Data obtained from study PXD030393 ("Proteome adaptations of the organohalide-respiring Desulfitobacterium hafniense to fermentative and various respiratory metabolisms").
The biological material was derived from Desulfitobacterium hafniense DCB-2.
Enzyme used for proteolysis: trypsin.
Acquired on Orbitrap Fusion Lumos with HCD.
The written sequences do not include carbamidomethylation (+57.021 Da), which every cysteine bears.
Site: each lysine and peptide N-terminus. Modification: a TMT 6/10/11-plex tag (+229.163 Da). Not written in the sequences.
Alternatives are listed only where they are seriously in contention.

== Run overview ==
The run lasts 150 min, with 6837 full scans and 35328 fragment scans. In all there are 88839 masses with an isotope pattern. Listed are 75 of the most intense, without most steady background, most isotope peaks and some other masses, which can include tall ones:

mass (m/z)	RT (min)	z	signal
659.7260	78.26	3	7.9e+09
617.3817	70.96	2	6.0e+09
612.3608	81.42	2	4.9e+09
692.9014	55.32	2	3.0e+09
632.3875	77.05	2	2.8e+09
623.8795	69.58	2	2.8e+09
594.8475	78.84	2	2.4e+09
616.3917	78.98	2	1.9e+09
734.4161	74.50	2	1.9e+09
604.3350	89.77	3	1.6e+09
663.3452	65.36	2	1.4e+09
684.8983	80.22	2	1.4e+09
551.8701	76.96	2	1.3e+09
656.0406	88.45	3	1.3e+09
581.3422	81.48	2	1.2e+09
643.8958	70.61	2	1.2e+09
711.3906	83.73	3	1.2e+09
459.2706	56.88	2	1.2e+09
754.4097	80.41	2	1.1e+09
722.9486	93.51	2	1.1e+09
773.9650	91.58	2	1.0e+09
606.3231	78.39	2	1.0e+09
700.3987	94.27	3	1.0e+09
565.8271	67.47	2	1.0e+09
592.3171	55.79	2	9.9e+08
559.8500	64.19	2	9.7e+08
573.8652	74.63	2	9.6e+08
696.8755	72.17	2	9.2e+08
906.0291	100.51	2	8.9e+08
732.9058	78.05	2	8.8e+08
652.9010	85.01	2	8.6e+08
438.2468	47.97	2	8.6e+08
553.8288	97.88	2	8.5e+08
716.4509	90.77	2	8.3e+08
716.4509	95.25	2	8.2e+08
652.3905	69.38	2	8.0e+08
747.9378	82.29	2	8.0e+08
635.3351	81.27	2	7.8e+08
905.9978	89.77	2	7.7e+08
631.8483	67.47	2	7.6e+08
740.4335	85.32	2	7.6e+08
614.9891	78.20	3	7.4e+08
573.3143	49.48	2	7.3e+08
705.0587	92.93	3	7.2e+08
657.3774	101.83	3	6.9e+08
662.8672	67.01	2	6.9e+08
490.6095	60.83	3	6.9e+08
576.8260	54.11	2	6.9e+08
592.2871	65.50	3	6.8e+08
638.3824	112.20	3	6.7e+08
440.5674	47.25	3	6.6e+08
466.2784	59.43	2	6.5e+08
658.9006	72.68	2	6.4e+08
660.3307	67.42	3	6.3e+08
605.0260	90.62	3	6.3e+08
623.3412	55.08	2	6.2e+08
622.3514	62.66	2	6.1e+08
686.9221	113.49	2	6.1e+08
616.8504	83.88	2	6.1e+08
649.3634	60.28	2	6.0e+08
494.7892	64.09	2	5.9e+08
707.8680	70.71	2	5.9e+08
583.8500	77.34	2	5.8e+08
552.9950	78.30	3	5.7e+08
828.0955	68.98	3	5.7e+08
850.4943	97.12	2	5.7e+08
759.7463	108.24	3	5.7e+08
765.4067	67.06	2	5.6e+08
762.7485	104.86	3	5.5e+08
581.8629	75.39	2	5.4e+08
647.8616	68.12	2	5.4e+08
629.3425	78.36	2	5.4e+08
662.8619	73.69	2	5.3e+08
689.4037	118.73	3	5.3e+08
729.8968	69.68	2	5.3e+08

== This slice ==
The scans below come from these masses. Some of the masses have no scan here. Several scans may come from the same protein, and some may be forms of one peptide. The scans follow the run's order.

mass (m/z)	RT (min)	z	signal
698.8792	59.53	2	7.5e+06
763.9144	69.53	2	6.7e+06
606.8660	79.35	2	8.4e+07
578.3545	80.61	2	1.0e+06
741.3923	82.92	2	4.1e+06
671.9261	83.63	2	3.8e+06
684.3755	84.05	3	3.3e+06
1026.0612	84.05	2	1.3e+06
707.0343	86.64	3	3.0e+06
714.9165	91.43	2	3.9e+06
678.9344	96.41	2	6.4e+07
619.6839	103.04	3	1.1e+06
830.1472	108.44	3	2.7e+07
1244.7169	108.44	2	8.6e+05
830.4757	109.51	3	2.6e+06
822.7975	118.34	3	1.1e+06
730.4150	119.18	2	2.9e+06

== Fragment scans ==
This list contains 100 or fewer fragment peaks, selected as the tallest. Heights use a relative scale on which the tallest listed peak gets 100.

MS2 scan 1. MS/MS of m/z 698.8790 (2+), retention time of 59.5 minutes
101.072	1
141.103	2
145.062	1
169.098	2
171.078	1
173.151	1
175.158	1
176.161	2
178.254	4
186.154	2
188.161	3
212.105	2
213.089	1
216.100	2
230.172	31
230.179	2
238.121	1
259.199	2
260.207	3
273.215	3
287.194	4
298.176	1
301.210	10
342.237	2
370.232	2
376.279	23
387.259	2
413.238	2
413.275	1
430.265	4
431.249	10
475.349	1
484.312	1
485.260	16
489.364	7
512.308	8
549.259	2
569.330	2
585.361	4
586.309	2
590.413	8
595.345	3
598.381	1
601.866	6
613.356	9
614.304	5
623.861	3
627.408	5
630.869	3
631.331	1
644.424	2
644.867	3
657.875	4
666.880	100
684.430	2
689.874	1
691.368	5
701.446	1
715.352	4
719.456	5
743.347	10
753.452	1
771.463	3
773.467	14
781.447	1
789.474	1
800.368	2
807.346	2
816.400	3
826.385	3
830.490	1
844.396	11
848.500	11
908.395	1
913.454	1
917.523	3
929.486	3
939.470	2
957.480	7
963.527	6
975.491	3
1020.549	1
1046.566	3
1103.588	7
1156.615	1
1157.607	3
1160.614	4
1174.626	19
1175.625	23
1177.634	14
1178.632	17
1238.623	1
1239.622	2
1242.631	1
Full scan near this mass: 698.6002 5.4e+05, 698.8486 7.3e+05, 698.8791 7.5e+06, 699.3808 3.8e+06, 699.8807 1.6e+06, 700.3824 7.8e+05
Leading candidate: GM[Oxidation]DEETIK
Estimated probability: 0.90
Alternatives: none in contention
Protein: DNA primase (dnaG, B8FTY2)
Peak assignments: 376.279 is y1, 489.364 is y2, 590.413 is y3, 719.456 is y4, 848.500 is y5, 963.527 is y6, 287.194 is b1, 549.259 is b3, 807.346 is b5, 908.395 is b6, 701.446 is y4-H2O, 830.490 is y5-H2O, 1046.566 is y7-CH4SO, 370.232 is b2-CH4SO, 485.260 is b3-CH4SO, 614.304 is b4-CH4SO, 743.347 is b5-CH4SO, 844.396 is b6-CH4SO, 957.480 is b7-CH4SO, 259.199 is a1, 666.880 is parent-CH4SO 2+, 689.874 is parent-H2O 2+, 230.172 is whole tag

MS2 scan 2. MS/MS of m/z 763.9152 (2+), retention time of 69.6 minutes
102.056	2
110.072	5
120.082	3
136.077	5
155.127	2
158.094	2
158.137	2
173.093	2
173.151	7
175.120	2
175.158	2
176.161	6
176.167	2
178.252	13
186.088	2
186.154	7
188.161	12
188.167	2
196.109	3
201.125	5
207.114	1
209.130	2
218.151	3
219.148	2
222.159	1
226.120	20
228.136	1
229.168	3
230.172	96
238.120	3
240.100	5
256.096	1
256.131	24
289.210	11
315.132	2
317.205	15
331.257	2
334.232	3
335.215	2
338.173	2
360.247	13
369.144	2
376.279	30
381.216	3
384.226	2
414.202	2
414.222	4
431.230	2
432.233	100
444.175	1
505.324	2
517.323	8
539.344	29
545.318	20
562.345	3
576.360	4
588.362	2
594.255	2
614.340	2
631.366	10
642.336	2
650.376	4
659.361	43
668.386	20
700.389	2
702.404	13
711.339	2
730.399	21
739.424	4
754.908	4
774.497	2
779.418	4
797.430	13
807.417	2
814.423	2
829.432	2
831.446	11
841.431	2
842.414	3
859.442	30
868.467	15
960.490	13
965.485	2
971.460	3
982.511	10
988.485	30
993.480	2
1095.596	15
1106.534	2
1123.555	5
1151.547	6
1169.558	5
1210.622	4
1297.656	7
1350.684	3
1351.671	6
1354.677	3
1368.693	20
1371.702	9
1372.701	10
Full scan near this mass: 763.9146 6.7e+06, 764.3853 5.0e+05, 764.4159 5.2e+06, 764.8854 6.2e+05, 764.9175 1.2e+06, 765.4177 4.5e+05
Leading candidate: SDLNAEEYK
Estimated probability: 0.99
Alternatives: none in contention
Protein: DNA-damage-inducible protein D (Dhaf_4089, B8FT82)
Peak assignments: 376.279 is y1, 539.344 is y2, 668.386 is y3, 797.430 is y4, 868.467 is y5, 982.511 is y6, 1095.596 is y7, 1210.622 is y8, 317.205 is b1, 432.233 is b2, 545.318 is b3, 659.361 is b4, 730.399 is b5, 859.442 is b6, 988.485 is b7, 1151.547 is b8, 650.376 is y3-H2O, 779.418 is y4-H2O, 965.485 is y6-NH3, 414.222 is b2-H2O, 642.336 is b4-NH3, 841.431 is b6-H2O, 842.414 is b6-NH3, 971.460 is b7-NH3, 289.210 is a1, 517.323 is a3, 631.366 is a4, 702.404 is a5, 831.446 is a6, 960.490 is a7, 1123.555 is a8, 754.908 is parent-H2O 2+, 158.094 is internal-NA-CO, 186.088 is internal-NA, 228.136 is internal-LN, 315.132 is internal-NAE, 414.202 is internal-DLNA, 444.175 is internal-NAEE, 102.056 is immonium E, 136.077 is immonium Y, 230.172 is whole tag

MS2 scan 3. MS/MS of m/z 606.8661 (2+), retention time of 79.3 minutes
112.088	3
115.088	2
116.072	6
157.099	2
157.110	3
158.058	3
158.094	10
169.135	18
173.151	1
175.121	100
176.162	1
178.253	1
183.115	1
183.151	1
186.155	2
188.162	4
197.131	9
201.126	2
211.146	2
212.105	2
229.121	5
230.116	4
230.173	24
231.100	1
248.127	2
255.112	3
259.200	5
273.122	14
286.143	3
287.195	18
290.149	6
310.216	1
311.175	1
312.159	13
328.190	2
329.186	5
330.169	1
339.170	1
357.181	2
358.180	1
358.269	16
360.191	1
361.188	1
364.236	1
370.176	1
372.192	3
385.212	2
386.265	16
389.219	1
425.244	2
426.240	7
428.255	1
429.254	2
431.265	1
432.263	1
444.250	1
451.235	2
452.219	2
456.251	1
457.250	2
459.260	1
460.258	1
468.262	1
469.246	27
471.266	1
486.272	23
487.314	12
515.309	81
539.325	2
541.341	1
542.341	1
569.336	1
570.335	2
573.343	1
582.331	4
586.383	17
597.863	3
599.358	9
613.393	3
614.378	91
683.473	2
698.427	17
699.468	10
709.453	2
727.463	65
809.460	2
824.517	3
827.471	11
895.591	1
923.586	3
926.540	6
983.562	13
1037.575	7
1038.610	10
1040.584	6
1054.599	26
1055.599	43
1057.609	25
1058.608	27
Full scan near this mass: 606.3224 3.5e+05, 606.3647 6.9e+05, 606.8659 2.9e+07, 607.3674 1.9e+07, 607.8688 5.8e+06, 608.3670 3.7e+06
Leading candidate: GVEVLPVDR
Estimated probability: 0.99
Alternatives: none in contention
Protein: Redox-sensing transcriptional repressor Rex (rex, B8FVF9)
Peak assignments: 175.121 is y1, 290.149 is y2, 389.219 is y3, 486.272 is y4, 599.358 is y5, 698.427 is y6, 827.471 is y7, 926.540 is y8, 287.195 is b1, 386.265 is b2, 515.309 is b3, 614.378 is b4, 727.463 is b5, 824.517 is b6, 923.586 is b7, 1038.610 is b8, 157.110 is y1-H2O, 158.094 is y1-NH3, 273.122 is y2-NH3, 372.192 is y3-NH3, 468.262 is y4-H2O, 469.246 is y4-NH3, 582.331 is y5-NH3, 809.460 is y7-H2O, 709.453 is b5-H2O, 259.200 is a1, 358.269 is a2, 487.314 is a3, 586.383 is a4, 699.468 is a5, 895.591 is a7, 597.863 is parent-H2O 2+, 169.135 is internal-PV-CO, 183.151 is internal-LP-CO, 197.131 is internal-PV, 201.126 is internal-VE-CO, 211.146 is internal-LP, 229.121 is internal-VE, 310.216 is internal-VLP, 312.159 is internal-PVD, 328.190 is internal-VEV, 425.244 is internal-LPVD, 112.088 is immonium R-NH3, 230.173 is whole tag

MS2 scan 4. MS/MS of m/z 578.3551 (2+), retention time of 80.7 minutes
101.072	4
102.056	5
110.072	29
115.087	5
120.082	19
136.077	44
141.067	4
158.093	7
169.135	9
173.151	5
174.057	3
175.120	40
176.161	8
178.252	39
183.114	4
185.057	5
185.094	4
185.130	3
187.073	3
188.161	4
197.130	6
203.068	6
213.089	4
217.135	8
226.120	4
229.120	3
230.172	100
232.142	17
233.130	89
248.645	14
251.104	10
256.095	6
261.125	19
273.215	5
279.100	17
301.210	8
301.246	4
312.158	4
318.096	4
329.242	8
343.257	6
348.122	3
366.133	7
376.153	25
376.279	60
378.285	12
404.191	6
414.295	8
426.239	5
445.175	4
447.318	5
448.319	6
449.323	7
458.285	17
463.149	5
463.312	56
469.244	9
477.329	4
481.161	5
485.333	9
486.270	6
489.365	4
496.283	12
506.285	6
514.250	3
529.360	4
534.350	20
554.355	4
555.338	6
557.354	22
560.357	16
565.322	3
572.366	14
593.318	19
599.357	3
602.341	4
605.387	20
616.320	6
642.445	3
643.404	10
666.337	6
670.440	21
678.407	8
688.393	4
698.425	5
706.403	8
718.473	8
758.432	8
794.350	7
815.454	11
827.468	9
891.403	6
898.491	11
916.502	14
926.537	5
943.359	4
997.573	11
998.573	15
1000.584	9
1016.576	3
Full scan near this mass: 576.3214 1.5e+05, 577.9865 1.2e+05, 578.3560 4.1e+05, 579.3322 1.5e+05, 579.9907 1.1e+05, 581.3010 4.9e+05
Compared with scan 3, the neutral mass is about 57.02 Da lighter. Shared peaks include that scan's y1, y4, y5, y6 and y7. Shifted by that mass: scan 3's b2 to 329.242 (b1 here), b3 to 458.285 (b2 here), b4 to 557.354 (b3 here), b5 to 670.440 (b4 here).
Leading candidate: VEVLPVDR
Estimated probability: 0.60
Alternatives: none in contention
Protein: Redox-sensing transcriptional repressor Rex (rex, B8FVF9), if the peptide is right
Peak assignments: 175.120 is y1, 486.270 is y4, 599.357 is y5, 698.425 is y6, 827.468 is y7, 329.242 is b1, 458.285 is b2, 557.354 is b3, 670.440 is b4, 158.093 is y1-NH3, 469.244 is y4-NH3, 301.246 is a1, 529.360 is a3, 642.445 is a4, 102.056 is immonium E, 230.172 is whole tag

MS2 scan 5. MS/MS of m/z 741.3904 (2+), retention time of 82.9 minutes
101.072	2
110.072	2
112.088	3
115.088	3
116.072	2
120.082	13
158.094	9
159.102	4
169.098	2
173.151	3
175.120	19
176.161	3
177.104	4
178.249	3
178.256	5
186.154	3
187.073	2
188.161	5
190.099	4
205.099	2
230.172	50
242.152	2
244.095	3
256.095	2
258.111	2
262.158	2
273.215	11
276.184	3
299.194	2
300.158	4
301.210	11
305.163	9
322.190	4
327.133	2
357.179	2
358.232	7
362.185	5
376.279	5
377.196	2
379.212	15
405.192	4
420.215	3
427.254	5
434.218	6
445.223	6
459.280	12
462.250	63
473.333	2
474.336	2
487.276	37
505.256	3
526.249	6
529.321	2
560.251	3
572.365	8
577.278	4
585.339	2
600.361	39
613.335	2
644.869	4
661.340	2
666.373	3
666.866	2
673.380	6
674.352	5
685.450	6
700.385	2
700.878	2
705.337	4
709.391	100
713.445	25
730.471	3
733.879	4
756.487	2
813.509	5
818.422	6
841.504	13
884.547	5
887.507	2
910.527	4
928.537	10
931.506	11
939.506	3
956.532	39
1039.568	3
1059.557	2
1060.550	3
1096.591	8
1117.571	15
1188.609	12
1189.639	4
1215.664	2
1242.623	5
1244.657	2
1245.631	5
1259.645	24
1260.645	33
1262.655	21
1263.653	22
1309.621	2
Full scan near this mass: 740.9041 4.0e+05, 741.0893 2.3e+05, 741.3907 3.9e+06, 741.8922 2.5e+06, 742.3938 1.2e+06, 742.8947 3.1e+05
Leading candidate: AGELLQDM[Oxidation]GFR
Estimated probability: 0.99
Alternatives: none in contention
Protein: DNA primase (dnaG, B8FTY2)
Peak assignments: 175.120 is y1, 322.190 is y2, 379.212 is y3, 526.249 is y4, 301.210 is b1, 358.232 is b2, 487.276 is b3, 600.361 is b4, 713.445 is b5, 841.504 is b6, 956.532 is b7, 158.094 is y1-NH3, 305.163 is y2-NH3, 362.185 is y3-NH3, 462.250 is y4-CH4SO, 577.278 is y5-CH4SO, 705.337 is y6-CH4SO, 818.422 is y7-CH4SO, 931.506 is y8-CH4SO, 1060.550 is y9-CH4SO, 1117.571 is y10-CH4SO, 939.506 is b7-NH3, 1039.568 is b8-CH4SO, 1096.591 is b9-CH4SO, 273.215 is a1, 459.280 is a3, 572.365 is a4, 685.450 is a5, 813.509 is a6, 928.537 is a7, 709.391 is parent-CH4SO 2+, 300.158 is internal-GEL, 357.179 is internal-LQD, 101.072 is immonium Q, 112.088 is immonium R-NH3, 120.082 is immonium F, 230.172 is whole tag

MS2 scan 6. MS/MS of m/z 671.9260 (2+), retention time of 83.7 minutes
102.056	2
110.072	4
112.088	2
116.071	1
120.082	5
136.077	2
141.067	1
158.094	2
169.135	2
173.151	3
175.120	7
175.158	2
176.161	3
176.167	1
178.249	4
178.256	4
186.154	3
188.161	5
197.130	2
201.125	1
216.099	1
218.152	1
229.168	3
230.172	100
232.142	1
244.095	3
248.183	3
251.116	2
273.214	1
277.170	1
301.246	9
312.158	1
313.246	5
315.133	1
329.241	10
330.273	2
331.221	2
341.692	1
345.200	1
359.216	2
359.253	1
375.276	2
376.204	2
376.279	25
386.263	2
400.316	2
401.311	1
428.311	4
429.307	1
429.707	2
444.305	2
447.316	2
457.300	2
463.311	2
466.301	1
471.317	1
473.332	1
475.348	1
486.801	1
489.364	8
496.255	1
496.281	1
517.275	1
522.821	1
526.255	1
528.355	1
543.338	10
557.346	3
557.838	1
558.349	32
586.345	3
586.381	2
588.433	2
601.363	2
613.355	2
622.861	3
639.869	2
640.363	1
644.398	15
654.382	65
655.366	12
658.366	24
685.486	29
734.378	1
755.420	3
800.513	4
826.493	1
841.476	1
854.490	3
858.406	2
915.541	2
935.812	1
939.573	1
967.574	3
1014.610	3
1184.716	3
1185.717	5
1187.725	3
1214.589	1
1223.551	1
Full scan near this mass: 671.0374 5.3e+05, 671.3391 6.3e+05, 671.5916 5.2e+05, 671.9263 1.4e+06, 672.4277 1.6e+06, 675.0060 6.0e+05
Leading candidate: ELADPIVK
Estimated probability: 0.45
Alternatives: ELAPDIVK, probability 0.05
These differ by one swap of neighbours.
Peak assignments for the first candidate: 376.279 is y1, 475.348 is y2, 588.433 is y3, 685.486 is y4, 800.513 is y5, 359.216 is b1, 543.338 is b3, 658.366 is b4, 755.420 is b5, 967.574 is b7, 359.253 is y1-NH3, 331.221 is a1, 444.305 is a2, 939.573 is a7, 102.056 is immonium E, 230.172 is whole tag

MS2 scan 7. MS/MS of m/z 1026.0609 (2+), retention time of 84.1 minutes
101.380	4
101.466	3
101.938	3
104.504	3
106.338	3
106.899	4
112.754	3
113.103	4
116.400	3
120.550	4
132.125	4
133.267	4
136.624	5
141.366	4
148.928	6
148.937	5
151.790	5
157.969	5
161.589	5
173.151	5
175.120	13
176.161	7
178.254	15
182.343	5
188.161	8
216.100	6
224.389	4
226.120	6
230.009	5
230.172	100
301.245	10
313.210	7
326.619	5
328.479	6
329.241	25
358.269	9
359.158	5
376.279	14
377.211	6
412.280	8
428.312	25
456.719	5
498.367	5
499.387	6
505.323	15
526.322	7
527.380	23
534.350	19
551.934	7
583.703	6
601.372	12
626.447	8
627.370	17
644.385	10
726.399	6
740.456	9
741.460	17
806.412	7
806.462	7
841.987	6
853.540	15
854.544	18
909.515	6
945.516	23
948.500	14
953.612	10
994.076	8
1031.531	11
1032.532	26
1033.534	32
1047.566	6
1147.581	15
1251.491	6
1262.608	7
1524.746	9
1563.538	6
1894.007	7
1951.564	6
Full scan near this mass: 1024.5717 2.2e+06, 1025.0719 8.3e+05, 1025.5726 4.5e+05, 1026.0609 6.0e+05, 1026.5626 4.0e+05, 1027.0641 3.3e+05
Leading candidate: VVVVYDSDQAGTQATLR
Estimated probability: 0.95
Alternatives: none in contention
Protein: DNA primase (dnaG, B8FTY2)
Peak assignments: 175.120 is y1, 945.516 is y9, 1147.581 is y11, 1262.608 is y12, 1524.746 is y14, 329.241 is b1, 428.312 is b2, 527.380 is b3, 626.447 is b4, 301.245 is a1, 499.387 is a3, 230.172 is whole tag

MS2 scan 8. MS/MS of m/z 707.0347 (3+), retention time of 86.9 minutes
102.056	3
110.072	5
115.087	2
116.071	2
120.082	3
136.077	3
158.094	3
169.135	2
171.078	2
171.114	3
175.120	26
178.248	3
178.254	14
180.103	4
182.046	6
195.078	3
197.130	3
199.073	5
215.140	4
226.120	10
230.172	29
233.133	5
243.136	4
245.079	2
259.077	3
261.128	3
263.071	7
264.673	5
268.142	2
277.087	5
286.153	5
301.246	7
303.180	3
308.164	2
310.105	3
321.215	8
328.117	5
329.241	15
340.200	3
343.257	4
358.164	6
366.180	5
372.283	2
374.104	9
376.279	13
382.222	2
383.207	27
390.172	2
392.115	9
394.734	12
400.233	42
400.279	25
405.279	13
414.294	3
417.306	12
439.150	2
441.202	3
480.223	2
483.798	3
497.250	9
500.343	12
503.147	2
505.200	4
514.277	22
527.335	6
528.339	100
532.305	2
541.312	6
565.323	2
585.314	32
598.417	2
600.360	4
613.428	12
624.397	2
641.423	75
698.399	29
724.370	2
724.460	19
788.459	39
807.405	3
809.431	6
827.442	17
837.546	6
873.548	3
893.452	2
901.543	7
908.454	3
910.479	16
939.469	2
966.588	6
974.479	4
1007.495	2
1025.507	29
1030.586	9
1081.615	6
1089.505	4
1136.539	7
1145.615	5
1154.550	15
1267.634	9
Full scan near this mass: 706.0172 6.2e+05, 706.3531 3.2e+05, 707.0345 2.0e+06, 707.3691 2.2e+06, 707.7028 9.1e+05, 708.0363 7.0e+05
Leading candidate: VAQIM[Oxidation]LEDM[Oxidation]ELANPQR
Estimated probability: 0.99
Alternatives: none in contention
Protein: DNA primase (dnaG, B8FTY2)
Peak assignments: 175.120 is y1, 303.180 is y2, 400.233 is y3, 514.277 is y4, 585.314 is y5, 698.399 is y6, 827.442 is y7, 974.479 is y8, 1089.505 is y9, 329.241 is b1, 400.279 is b2, 528.339 is b3, 641.423 is b4, 788.459 is b5, 901.543 is b6, 1030.586 is b7, 1145.615 is b8, 158.094 is y1-NH3, 286.153 is y2-NH3, 382.222 is y3-H2O, 383.207 is y3-NH3, 497.250 is y4-NH3, 809.431 is y7-H2O, 910.479 is y8-CH4SO, 1025.507 is y9-CH4SO, 1154.550 is y10-CH4SO, 1267.634 is y11-CH4SO, 624.397 is b4-NH3, 724.460 is b5-CH4SO, 837.546 is b6-CH4SO, 966.588 is b7-CH4SO, 1081.615 is b8-CH4SO, 301.246 is a1, 372.283 is a2, 500.343 is a3, 613.428 is a4, 873.548 is a6, 215.140 is internal-LE-CO, 226.120 is internal-PQ, 233.133 is internal-IM[Oxidation]-CO, 243.136 is internal-LE, 245.079 is internal-ED, 259.077 is internal-M[Oxidation]E-H2O, 261.128 is internal-IM[Oxidation], 263.071 is internal-DM[Oxidation], 277.087 is internal-M[Oxidation]E, 358.164 is internal-LED, 374.104 is internal-EDM[Oxidation]-H2O, 390.172 is internal-M[Oxidation]LE, 392.115 is internal-EDM[Oxidation], 505.200 is internal-M[Oxidation]LED, 102.056 is immonium E, 230.172 is whole tag

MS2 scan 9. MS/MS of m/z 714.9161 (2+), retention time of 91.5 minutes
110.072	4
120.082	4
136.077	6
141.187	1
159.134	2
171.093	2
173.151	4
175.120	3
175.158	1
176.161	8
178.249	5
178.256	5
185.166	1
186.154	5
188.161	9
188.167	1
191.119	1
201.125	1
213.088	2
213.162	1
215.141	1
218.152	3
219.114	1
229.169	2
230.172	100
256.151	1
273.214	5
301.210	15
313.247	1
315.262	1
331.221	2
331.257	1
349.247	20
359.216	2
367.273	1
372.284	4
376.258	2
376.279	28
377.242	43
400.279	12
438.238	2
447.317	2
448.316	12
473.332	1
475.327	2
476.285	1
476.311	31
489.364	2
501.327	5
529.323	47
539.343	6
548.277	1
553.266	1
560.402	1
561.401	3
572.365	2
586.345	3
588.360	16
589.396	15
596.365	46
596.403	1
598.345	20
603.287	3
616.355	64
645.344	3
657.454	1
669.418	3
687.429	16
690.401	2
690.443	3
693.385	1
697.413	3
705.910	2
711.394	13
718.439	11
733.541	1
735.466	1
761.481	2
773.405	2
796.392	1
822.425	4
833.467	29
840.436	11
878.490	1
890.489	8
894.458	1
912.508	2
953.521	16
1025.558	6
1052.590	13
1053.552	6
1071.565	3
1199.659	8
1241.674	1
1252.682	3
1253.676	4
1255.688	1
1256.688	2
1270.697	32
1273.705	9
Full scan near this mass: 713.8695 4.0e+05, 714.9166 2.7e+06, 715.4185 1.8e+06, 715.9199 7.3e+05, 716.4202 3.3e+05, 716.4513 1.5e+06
Leading candidate: FVLEDGYK
Estimated probability: 0.99
Alternatives: none in contention
Protein: Beta-lactamase domain protein (Dhaf_4704, B8FXU8)
Peak assignments: 376.279 is y1, 539.343 is y2, 596.365 is y3, 711.394 is y4, 840.436 is y5, 953.521 is y6, 1052.590 is y7, 377.242 is b1, 476.311 is b2, 589.396 is b3, 718.439 is b4, 833.467 is b5, 890.489 is b6, 1053.552 is b7, 693.385 is y4-H2O, 822.425 is y5-H2O, 349.247 is a1, 448.316 is a2, 561.401 is a3, 690.443 is a4, 1025.558 is a7, 705.910 is parent-H2O 2+, 120.082 is immonium F, 136.077 is immonium Y, 230.172 is whole tag

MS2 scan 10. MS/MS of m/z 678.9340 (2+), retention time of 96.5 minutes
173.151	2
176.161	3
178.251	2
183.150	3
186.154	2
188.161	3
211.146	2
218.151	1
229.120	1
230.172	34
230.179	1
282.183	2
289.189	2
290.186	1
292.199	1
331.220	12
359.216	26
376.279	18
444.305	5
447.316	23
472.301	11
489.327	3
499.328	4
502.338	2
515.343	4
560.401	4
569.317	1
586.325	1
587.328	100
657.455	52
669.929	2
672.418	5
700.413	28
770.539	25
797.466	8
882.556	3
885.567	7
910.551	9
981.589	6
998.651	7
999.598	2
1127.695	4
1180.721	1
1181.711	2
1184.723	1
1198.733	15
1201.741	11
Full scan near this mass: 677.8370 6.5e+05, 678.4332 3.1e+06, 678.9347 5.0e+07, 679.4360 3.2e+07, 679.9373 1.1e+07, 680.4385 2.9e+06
Leading candidate: ELLDPLAK
Estimated probability: 0.60
Alternatives: ELDLLPAK, probability 0.15
Peak assignments for the first candidate: 376.279 is y1, 447.316 is y2, 560.401 is y3, 657.455 is y4, 885.567 is y6, 998.651 is y7, 359.216 is b1, 472.301 is b2, 700.413 is b4, 797.466 is b5, 910.551 is b6, 981.589 is b7, 331.220 is a1, 444.305 is a2, 672.418 is a4, 882.556 is a6, 669.929 is parent-H2O 2+, 183.150 is internal-PL-CO, 211.146 is internal-PL, 229.120 is internal-LD, 282.183 is internal-PLA, 230.172 is whole tag

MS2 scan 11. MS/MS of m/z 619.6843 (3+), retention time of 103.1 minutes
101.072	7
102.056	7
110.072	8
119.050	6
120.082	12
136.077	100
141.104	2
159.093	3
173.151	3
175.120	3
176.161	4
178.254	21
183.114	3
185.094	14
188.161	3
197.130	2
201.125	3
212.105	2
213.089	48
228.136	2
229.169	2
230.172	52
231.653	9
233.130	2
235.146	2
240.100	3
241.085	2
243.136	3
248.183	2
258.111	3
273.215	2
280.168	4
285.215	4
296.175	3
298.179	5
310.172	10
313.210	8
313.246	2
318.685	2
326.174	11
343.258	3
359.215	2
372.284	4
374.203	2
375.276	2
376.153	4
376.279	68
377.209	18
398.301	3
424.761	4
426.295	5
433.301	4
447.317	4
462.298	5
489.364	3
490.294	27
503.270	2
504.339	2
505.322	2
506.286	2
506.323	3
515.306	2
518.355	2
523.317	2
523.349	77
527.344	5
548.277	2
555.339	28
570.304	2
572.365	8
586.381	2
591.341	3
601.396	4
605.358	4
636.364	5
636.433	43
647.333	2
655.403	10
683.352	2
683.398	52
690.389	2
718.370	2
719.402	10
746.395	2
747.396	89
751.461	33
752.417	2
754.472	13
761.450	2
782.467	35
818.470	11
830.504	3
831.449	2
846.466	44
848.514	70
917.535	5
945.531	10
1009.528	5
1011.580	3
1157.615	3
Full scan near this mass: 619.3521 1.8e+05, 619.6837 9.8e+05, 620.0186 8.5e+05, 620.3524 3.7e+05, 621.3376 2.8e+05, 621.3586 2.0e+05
Leading candidate: M[Oxidation]IEQVYPDIFK
Estimated probability: 0.99
Alternatives: none in contention
Protein: Beta-lactamase domain protein (Dhaf_4704, B8FXU8)
Peak assignments: 376.279 is y1, 523.349 is y2, 636.433 is y3, 751.461 is y4, 848.514 is y5, 424.761 is y5 2+, 1011.580 is y6, 377.209 is b1, 490.294 is b2, 747.396 is b4, 846.466 is b5, 1009.528 is b6, 506.323 is y2-NH3, 830.504 is y5-H2O, 426.295 is b2-CH4SO, 555.339 is b3-CH4SO, 683.398 is b4-CH4SO, 782.467 is b5-CH4SO, 945.531 is b6-CH4SO, 1157.615 is b8-CH4SO, 462.298 is a2, 591.341 is a3, 719.402 is a4, 818.470 is a5, 185.094 is internal-PD-CO, 213.089 is internal-PD, 228.136 is internal-QV, 240.100 is internal-EQ-H2O, 243.136 is internal-IE, 258.111 is internal-EQ, 326.174 is internal-PDI, 376.153 is internal-YPD, 101.072 is immonium Q, 102.056 is immonium E, 120.082 is immonium F, 136.077 is immonium Y, 230.172 is whole tag

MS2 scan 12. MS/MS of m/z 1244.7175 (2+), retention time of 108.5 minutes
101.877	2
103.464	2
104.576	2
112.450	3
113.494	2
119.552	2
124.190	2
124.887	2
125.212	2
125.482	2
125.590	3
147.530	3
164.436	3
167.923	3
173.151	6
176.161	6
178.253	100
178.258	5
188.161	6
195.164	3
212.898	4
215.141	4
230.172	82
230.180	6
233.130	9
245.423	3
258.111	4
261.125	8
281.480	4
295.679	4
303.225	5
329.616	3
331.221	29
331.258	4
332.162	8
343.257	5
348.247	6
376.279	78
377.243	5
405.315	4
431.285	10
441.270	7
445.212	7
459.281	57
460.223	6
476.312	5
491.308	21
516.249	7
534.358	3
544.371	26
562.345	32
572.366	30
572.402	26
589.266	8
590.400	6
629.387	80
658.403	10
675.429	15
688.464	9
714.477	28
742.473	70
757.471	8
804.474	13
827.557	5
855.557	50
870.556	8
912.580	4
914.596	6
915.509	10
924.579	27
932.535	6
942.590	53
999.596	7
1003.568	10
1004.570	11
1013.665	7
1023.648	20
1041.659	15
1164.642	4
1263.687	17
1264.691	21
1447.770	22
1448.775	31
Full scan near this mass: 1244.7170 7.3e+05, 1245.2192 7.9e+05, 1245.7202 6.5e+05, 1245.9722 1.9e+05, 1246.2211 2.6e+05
Leading candidate: TQIGIISVPSPYAQEIADK
Estimated probability: 0.99
Alternatives: none in contention
Protein: Redox-sensing transcriptional repressor Rex (rex, B8FVF9)
Peak assignments: 376.279 is y1, 491.308 is y2, 562.345 is y3, 675.429 is y4, 804.474 is y5, 932.535 is y6, 1003.568 is y7, 1263.687 is y9, 1447.770 is y11, 331.221 is b1, 459.281 is b2, 572.366 is b3, 629.387 is b4, 742.473 is b5, 855.557 is b6, 942.590 is b7, 1041.659 is b8, 658.403 is y4-NH3, 915.509 is y6-NH3, 441.270 is b2-H2O, 924.579 is b7-H2O, 1023.648 is b8-H2O, 303.225 is a1, 431.285 is a2, 544.371 is a3, 714.477 is a5, 827.557 is a6, 914.596 is a7, 1013.665 is a8, 233.130 is internal-PY-CO, 258.111 is internal-QE, 261.125 is internal-PY, 332.162 is internal-PYA, 445.212 is internal-PSPY, 460.223 is internal-PYAQ, 516.249 is internal-PSPYA, 589.266 is internal-PYAQE, 230.172 is whole tag, 1004.570 is y7 M+1, 1264.691 is y9 M+1, 1448.775 is y11 M+1

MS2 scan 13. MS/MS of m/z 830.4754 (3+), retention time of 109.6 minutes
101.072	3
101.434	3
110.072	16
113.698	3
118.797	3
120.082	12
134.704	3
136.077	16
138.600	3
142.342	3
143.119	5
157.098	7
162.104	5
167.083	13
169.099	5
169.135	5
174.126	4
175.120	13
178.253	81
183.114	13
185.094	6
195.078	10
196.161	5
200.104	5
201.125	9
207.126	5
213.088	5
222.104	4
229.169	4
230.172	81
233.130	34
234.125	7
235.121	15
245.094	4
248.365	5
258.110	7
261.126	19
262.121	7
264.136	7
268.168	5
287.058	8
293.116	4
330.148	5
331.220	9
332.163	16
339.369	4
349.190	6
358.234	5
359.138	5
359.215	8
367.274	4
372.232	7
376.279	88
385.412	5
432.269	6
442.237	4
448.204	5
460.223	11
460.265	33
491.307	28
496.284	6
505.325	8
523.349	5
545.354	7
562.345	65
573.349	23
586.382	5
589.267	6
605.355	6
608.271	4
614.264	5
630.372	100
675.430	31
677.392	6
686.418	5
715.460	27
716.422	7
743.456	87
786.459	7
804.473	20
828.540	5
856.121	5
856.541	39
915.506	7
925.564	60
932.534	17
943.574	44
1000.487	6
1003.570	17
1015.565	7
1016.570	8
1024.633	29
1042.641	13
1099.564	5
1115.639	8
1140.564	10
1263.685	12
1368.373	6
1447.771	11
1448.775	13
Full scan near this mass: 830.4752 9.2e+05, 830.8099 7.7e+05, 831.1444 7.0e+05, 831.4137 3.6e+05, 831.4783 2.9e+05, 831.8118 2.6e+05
Against scan 12, the neutral mass is about 0.98 Da heavier. Shared peaks include scan 12's y2, y3, y4, y5, y6, y7, y9 and y11. Moved by the same mass: scan 12's b2 to 460.265, b3 to 573.349, b4 to 630.372, b5 to 743.456, b6 to 856.541.
Leading candidate: TQ[Deamidated]IGIISVPSPYAQEIADK
Estimated probability: 0.99
Alternatives: none in contention
Protein: Redox-sensing transcriptional repressor Rex (rex, B8FVF9)
Peak assignments: 376.279 is y1, 491.307 is y2, 562.345 is y3, 675.430 is y4, 804.473 is y5, 932.534 is y6, 1003.570 is y7, 1263.685 is y9, 1447.771 is y11, 677.392 is y17 3+, 331.220 is b1, 460.265 is b2, 573.349 is b3, 630.372 is b4, 743.456 is b5, 856.541 is b6, 943.574 is b7, 1042.641 is b8, 786.459 is y5-H2O, 915.506 is y6-NH3, 925.564 is b7-H2O, 1024.633 is b8-H2O, 432.269 is a2, 545.354 is a3, 715.460 is a5, 157.098 is internal-PS-CO, 167.083 is internal-PS-H2O, 183.114 is internal-IS-H2O, 185.094 is internal-PS, 200.104 is internal-AQ, 201.125 is internal-IS, 233.130 is internal-PY-CO, 258.110 is internal-QE, 261.126 is internal-PY, 332.163 is internal-PYA, 442.237 is internal-AQEI, 460.223 is internal-PYAQ, 589.267 is internal-PYAQE, 101.072 is immonium Q, 136.077 is immonium Y, 230.172 is whole tag, 1448.775 is y11 M+1

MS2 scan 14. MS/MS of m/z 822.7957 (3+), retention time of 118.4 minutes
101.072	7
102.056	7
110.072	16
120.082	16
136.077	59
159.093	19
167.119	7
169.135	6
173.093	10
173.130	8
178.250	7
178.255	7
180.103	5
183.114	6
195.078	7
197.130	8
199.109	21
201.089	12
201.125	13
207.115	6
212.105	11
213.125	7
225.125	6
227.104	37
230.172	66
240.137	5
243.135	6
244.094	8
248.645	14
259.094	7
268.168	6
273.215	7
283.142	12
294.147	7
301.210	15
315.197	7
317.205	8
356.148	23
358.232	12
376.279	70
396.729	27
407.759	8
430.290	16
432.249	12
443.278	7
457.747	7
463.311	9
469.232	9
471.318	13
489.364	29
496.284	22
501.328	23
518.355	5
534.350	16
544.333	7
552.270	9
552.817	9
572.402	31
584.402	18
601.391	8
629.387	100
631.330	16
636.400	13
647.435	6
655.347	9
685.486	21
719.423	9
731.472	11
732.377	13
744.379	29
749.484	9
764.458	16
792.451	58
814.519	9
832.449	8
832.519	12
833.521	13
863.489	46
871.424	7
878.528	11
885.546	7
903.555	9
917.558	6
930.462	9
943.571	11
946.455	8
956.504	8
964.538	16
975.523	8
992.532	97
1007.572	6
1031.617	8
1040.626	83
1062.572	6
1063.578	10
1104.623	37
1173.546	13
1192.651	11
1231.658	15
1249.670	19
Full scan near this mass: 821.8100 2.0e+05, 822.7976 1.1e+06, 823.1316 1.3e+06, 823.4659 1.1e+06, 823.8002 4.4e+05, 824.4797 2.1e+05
Leading candidate: SLAQYAELSGIPEELM[Oxidation]IK
Estimated probability: 0.99
Alternatives: none in contention
Protein: Molybdopterin oxidoreductase (Dhaf_1197, B8G140)
Peak assignments: 376.279 is y1, 489.364 is y2, 636.400 is y3, 749.484 is y4, 878.528 is y5, 1007.572 is y6, 1104.623 is y7, 552.817 is y7 2+, 317.205 is b1, 430.290 is b2, 501.328 is b3, 629.387 is b4, 792.451 is b5, 863.489 is b6, 992.532 is b7, 1192.651 is b9, 1249.670 is b10, 572.402 is y3-CH4SO, 685.486 is y4-CH4SO, 731.472 is y4-H2O, 943.571 is y6-CH4SO, 1040.626 is y7-CH4SO, 1231.658 is b10-H2O, 601.391 is a4, 764.458 is a5, 964.538 is a7, 268.168 is internal-GIP, 356.148 is internal-PEE, 469.232 is internal-IPEE, 101.072 is immonium Q, 102.056 is immonium E, 136.077 is immonium Y, 230.172 is whole tag

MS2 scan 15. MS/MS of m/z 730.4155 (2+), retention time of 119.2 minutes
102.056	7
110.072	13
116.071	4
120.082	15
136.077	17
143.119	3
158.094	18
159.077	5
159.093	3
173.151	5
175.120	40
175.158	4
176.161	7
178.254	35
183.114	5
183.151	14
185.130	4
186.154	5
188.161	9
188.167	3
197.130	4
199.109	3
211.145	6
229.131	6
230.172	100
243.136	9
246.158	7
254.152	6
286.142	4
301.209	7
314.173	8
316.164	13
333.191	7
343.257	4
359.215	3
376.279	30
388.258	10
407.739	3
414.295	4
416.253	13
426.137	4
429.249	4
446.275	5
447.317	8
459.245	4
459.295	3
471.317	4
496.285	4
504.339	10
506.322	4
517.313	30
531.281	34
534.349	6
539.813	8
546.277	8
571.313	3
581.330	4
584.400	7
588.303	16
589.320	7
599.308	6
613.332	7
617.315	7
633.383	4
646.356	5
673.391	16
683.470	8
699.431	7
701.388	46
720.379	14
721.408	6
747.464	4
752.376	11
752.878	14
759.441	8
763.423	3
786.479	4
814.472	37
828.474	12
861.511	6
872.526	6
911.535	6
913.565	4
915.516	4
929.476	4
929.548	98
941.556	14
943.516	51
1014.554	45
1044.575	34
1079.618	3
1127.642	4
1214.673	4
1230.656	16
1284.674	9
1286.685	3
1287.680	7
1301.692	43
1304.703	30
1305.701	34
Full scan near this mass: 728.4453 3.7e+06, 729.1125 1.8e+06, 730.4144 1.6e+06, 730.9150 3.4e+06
Leading candidate: WDGLLEALSAR
Estimated probability: 0.99
Alternatives: none in contention
Protein: DNA primase (dnaG, B8FTY2)
Peak assignments: 175.120 is y1, 246.158 is y2, 333.191 is y3, 446.275 is y4, 517.313 is y5, 646.356 is y6, 759.441 is y7, 872.526 is y8, 929.548 is y9, 1044.575 is y10, 416.253 is b1, 531.281 is b2, 588.303 is b3, 701.388 is b4, 814.472 is b5, 943.516 is b6, 1014.554 is b7, 1127.642 is b8, 1214.673 is b9, 158.094 is y1-NH3, 229.131 is y2-NH3, 316.164 is y3-NH3, 429.249 is y4-NH3, 911.535 is y9-H2O, 388.258 is a1, 673.391 is a4, 786.479 is a5, 915.516 is a6, 721.408 is parent-H2O 2+, 159.077 is internal-SA, 185.130 is internal-AL, 243.136 is internal-LE, 286.142 is internal-DGL, 314.173 is internal-LEA, 102.056 is immonium E, 159.093 is immonium W, 230.172 is whole tag

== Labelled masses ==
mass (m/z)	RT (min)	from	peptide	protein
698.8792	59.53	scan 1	GM[Oxidation]DEETIK	dnaG
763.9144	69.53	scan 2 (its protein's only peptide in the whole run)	SDLNAEEYK	DNA-damage-inducible protein D (B8FT82) (rests on one peptide)
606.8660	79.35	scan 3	GVEVLPVDR	rex
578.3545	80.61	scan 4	VEVLPVDR (uncertain)	rex, if the peptide is right
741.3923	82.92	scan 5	AGELLQDM[Oxidation]GFR	dnaG
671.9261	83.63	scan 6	ELADPIVK (only a guess)	-
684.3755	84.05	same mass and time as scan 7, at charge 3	VVVVYDSDQAGTQATLR	dnaG
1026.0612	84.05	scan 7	VVVVYDSDQAGTQATLR	dnaG
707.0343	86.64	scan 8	VAQIM[Oxidation]LEDM[Oxidation]ELANPQR	dnaG
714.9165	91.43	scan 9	FVLEDGYK	Beta-lactamase domain protein (B8FXU8)
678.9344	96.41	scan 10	ELLDPLAK (uncertain)	-
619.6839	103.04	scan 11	M[Oxidation]IEQVYPDIFK	Beta-lactamase domain protein (B8FXU8)
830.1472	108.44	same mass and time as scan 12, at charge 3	TQIGIISVPSPYAQEIADK	rex
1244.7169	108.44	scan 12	TQIGIISVPSPYAQEIADK	rex
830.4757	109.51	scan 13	TQ[Deamidated]IGIISVPSPYAQEIADK	rex
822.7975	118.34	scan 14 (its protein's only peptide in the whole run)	SLAQYAELSGIPEELM[Oxidation]IK	Molybdopterin oxidoreductase (B8G140) (rests on one peptide)
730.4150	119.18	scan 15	WDGLLEALSAR	dnaG

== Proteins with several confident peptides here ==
- Scans 1, 5, 7, 8 and 15: 5 peptides of DNA primase (dnaG, B8FTY2). These scans cover residues 148-155, 166-176, 310-337 and 546-561 of its 614 residues.
- Scans 3, 12 and 13: 2 peptides of Redox-sensing transcriptional repressor Rex (rex, B8FVF9). These scans cover residues 128-136 and 146-164 of its 210 residues. Scan 4 may belong here too.
- Scans 9 and 11: 2 peptides of Beta-lactamase domain protein (Dhaf_4704, B8FXU8). These scans cover residues 1-11 and 233-240 of its 325 residues.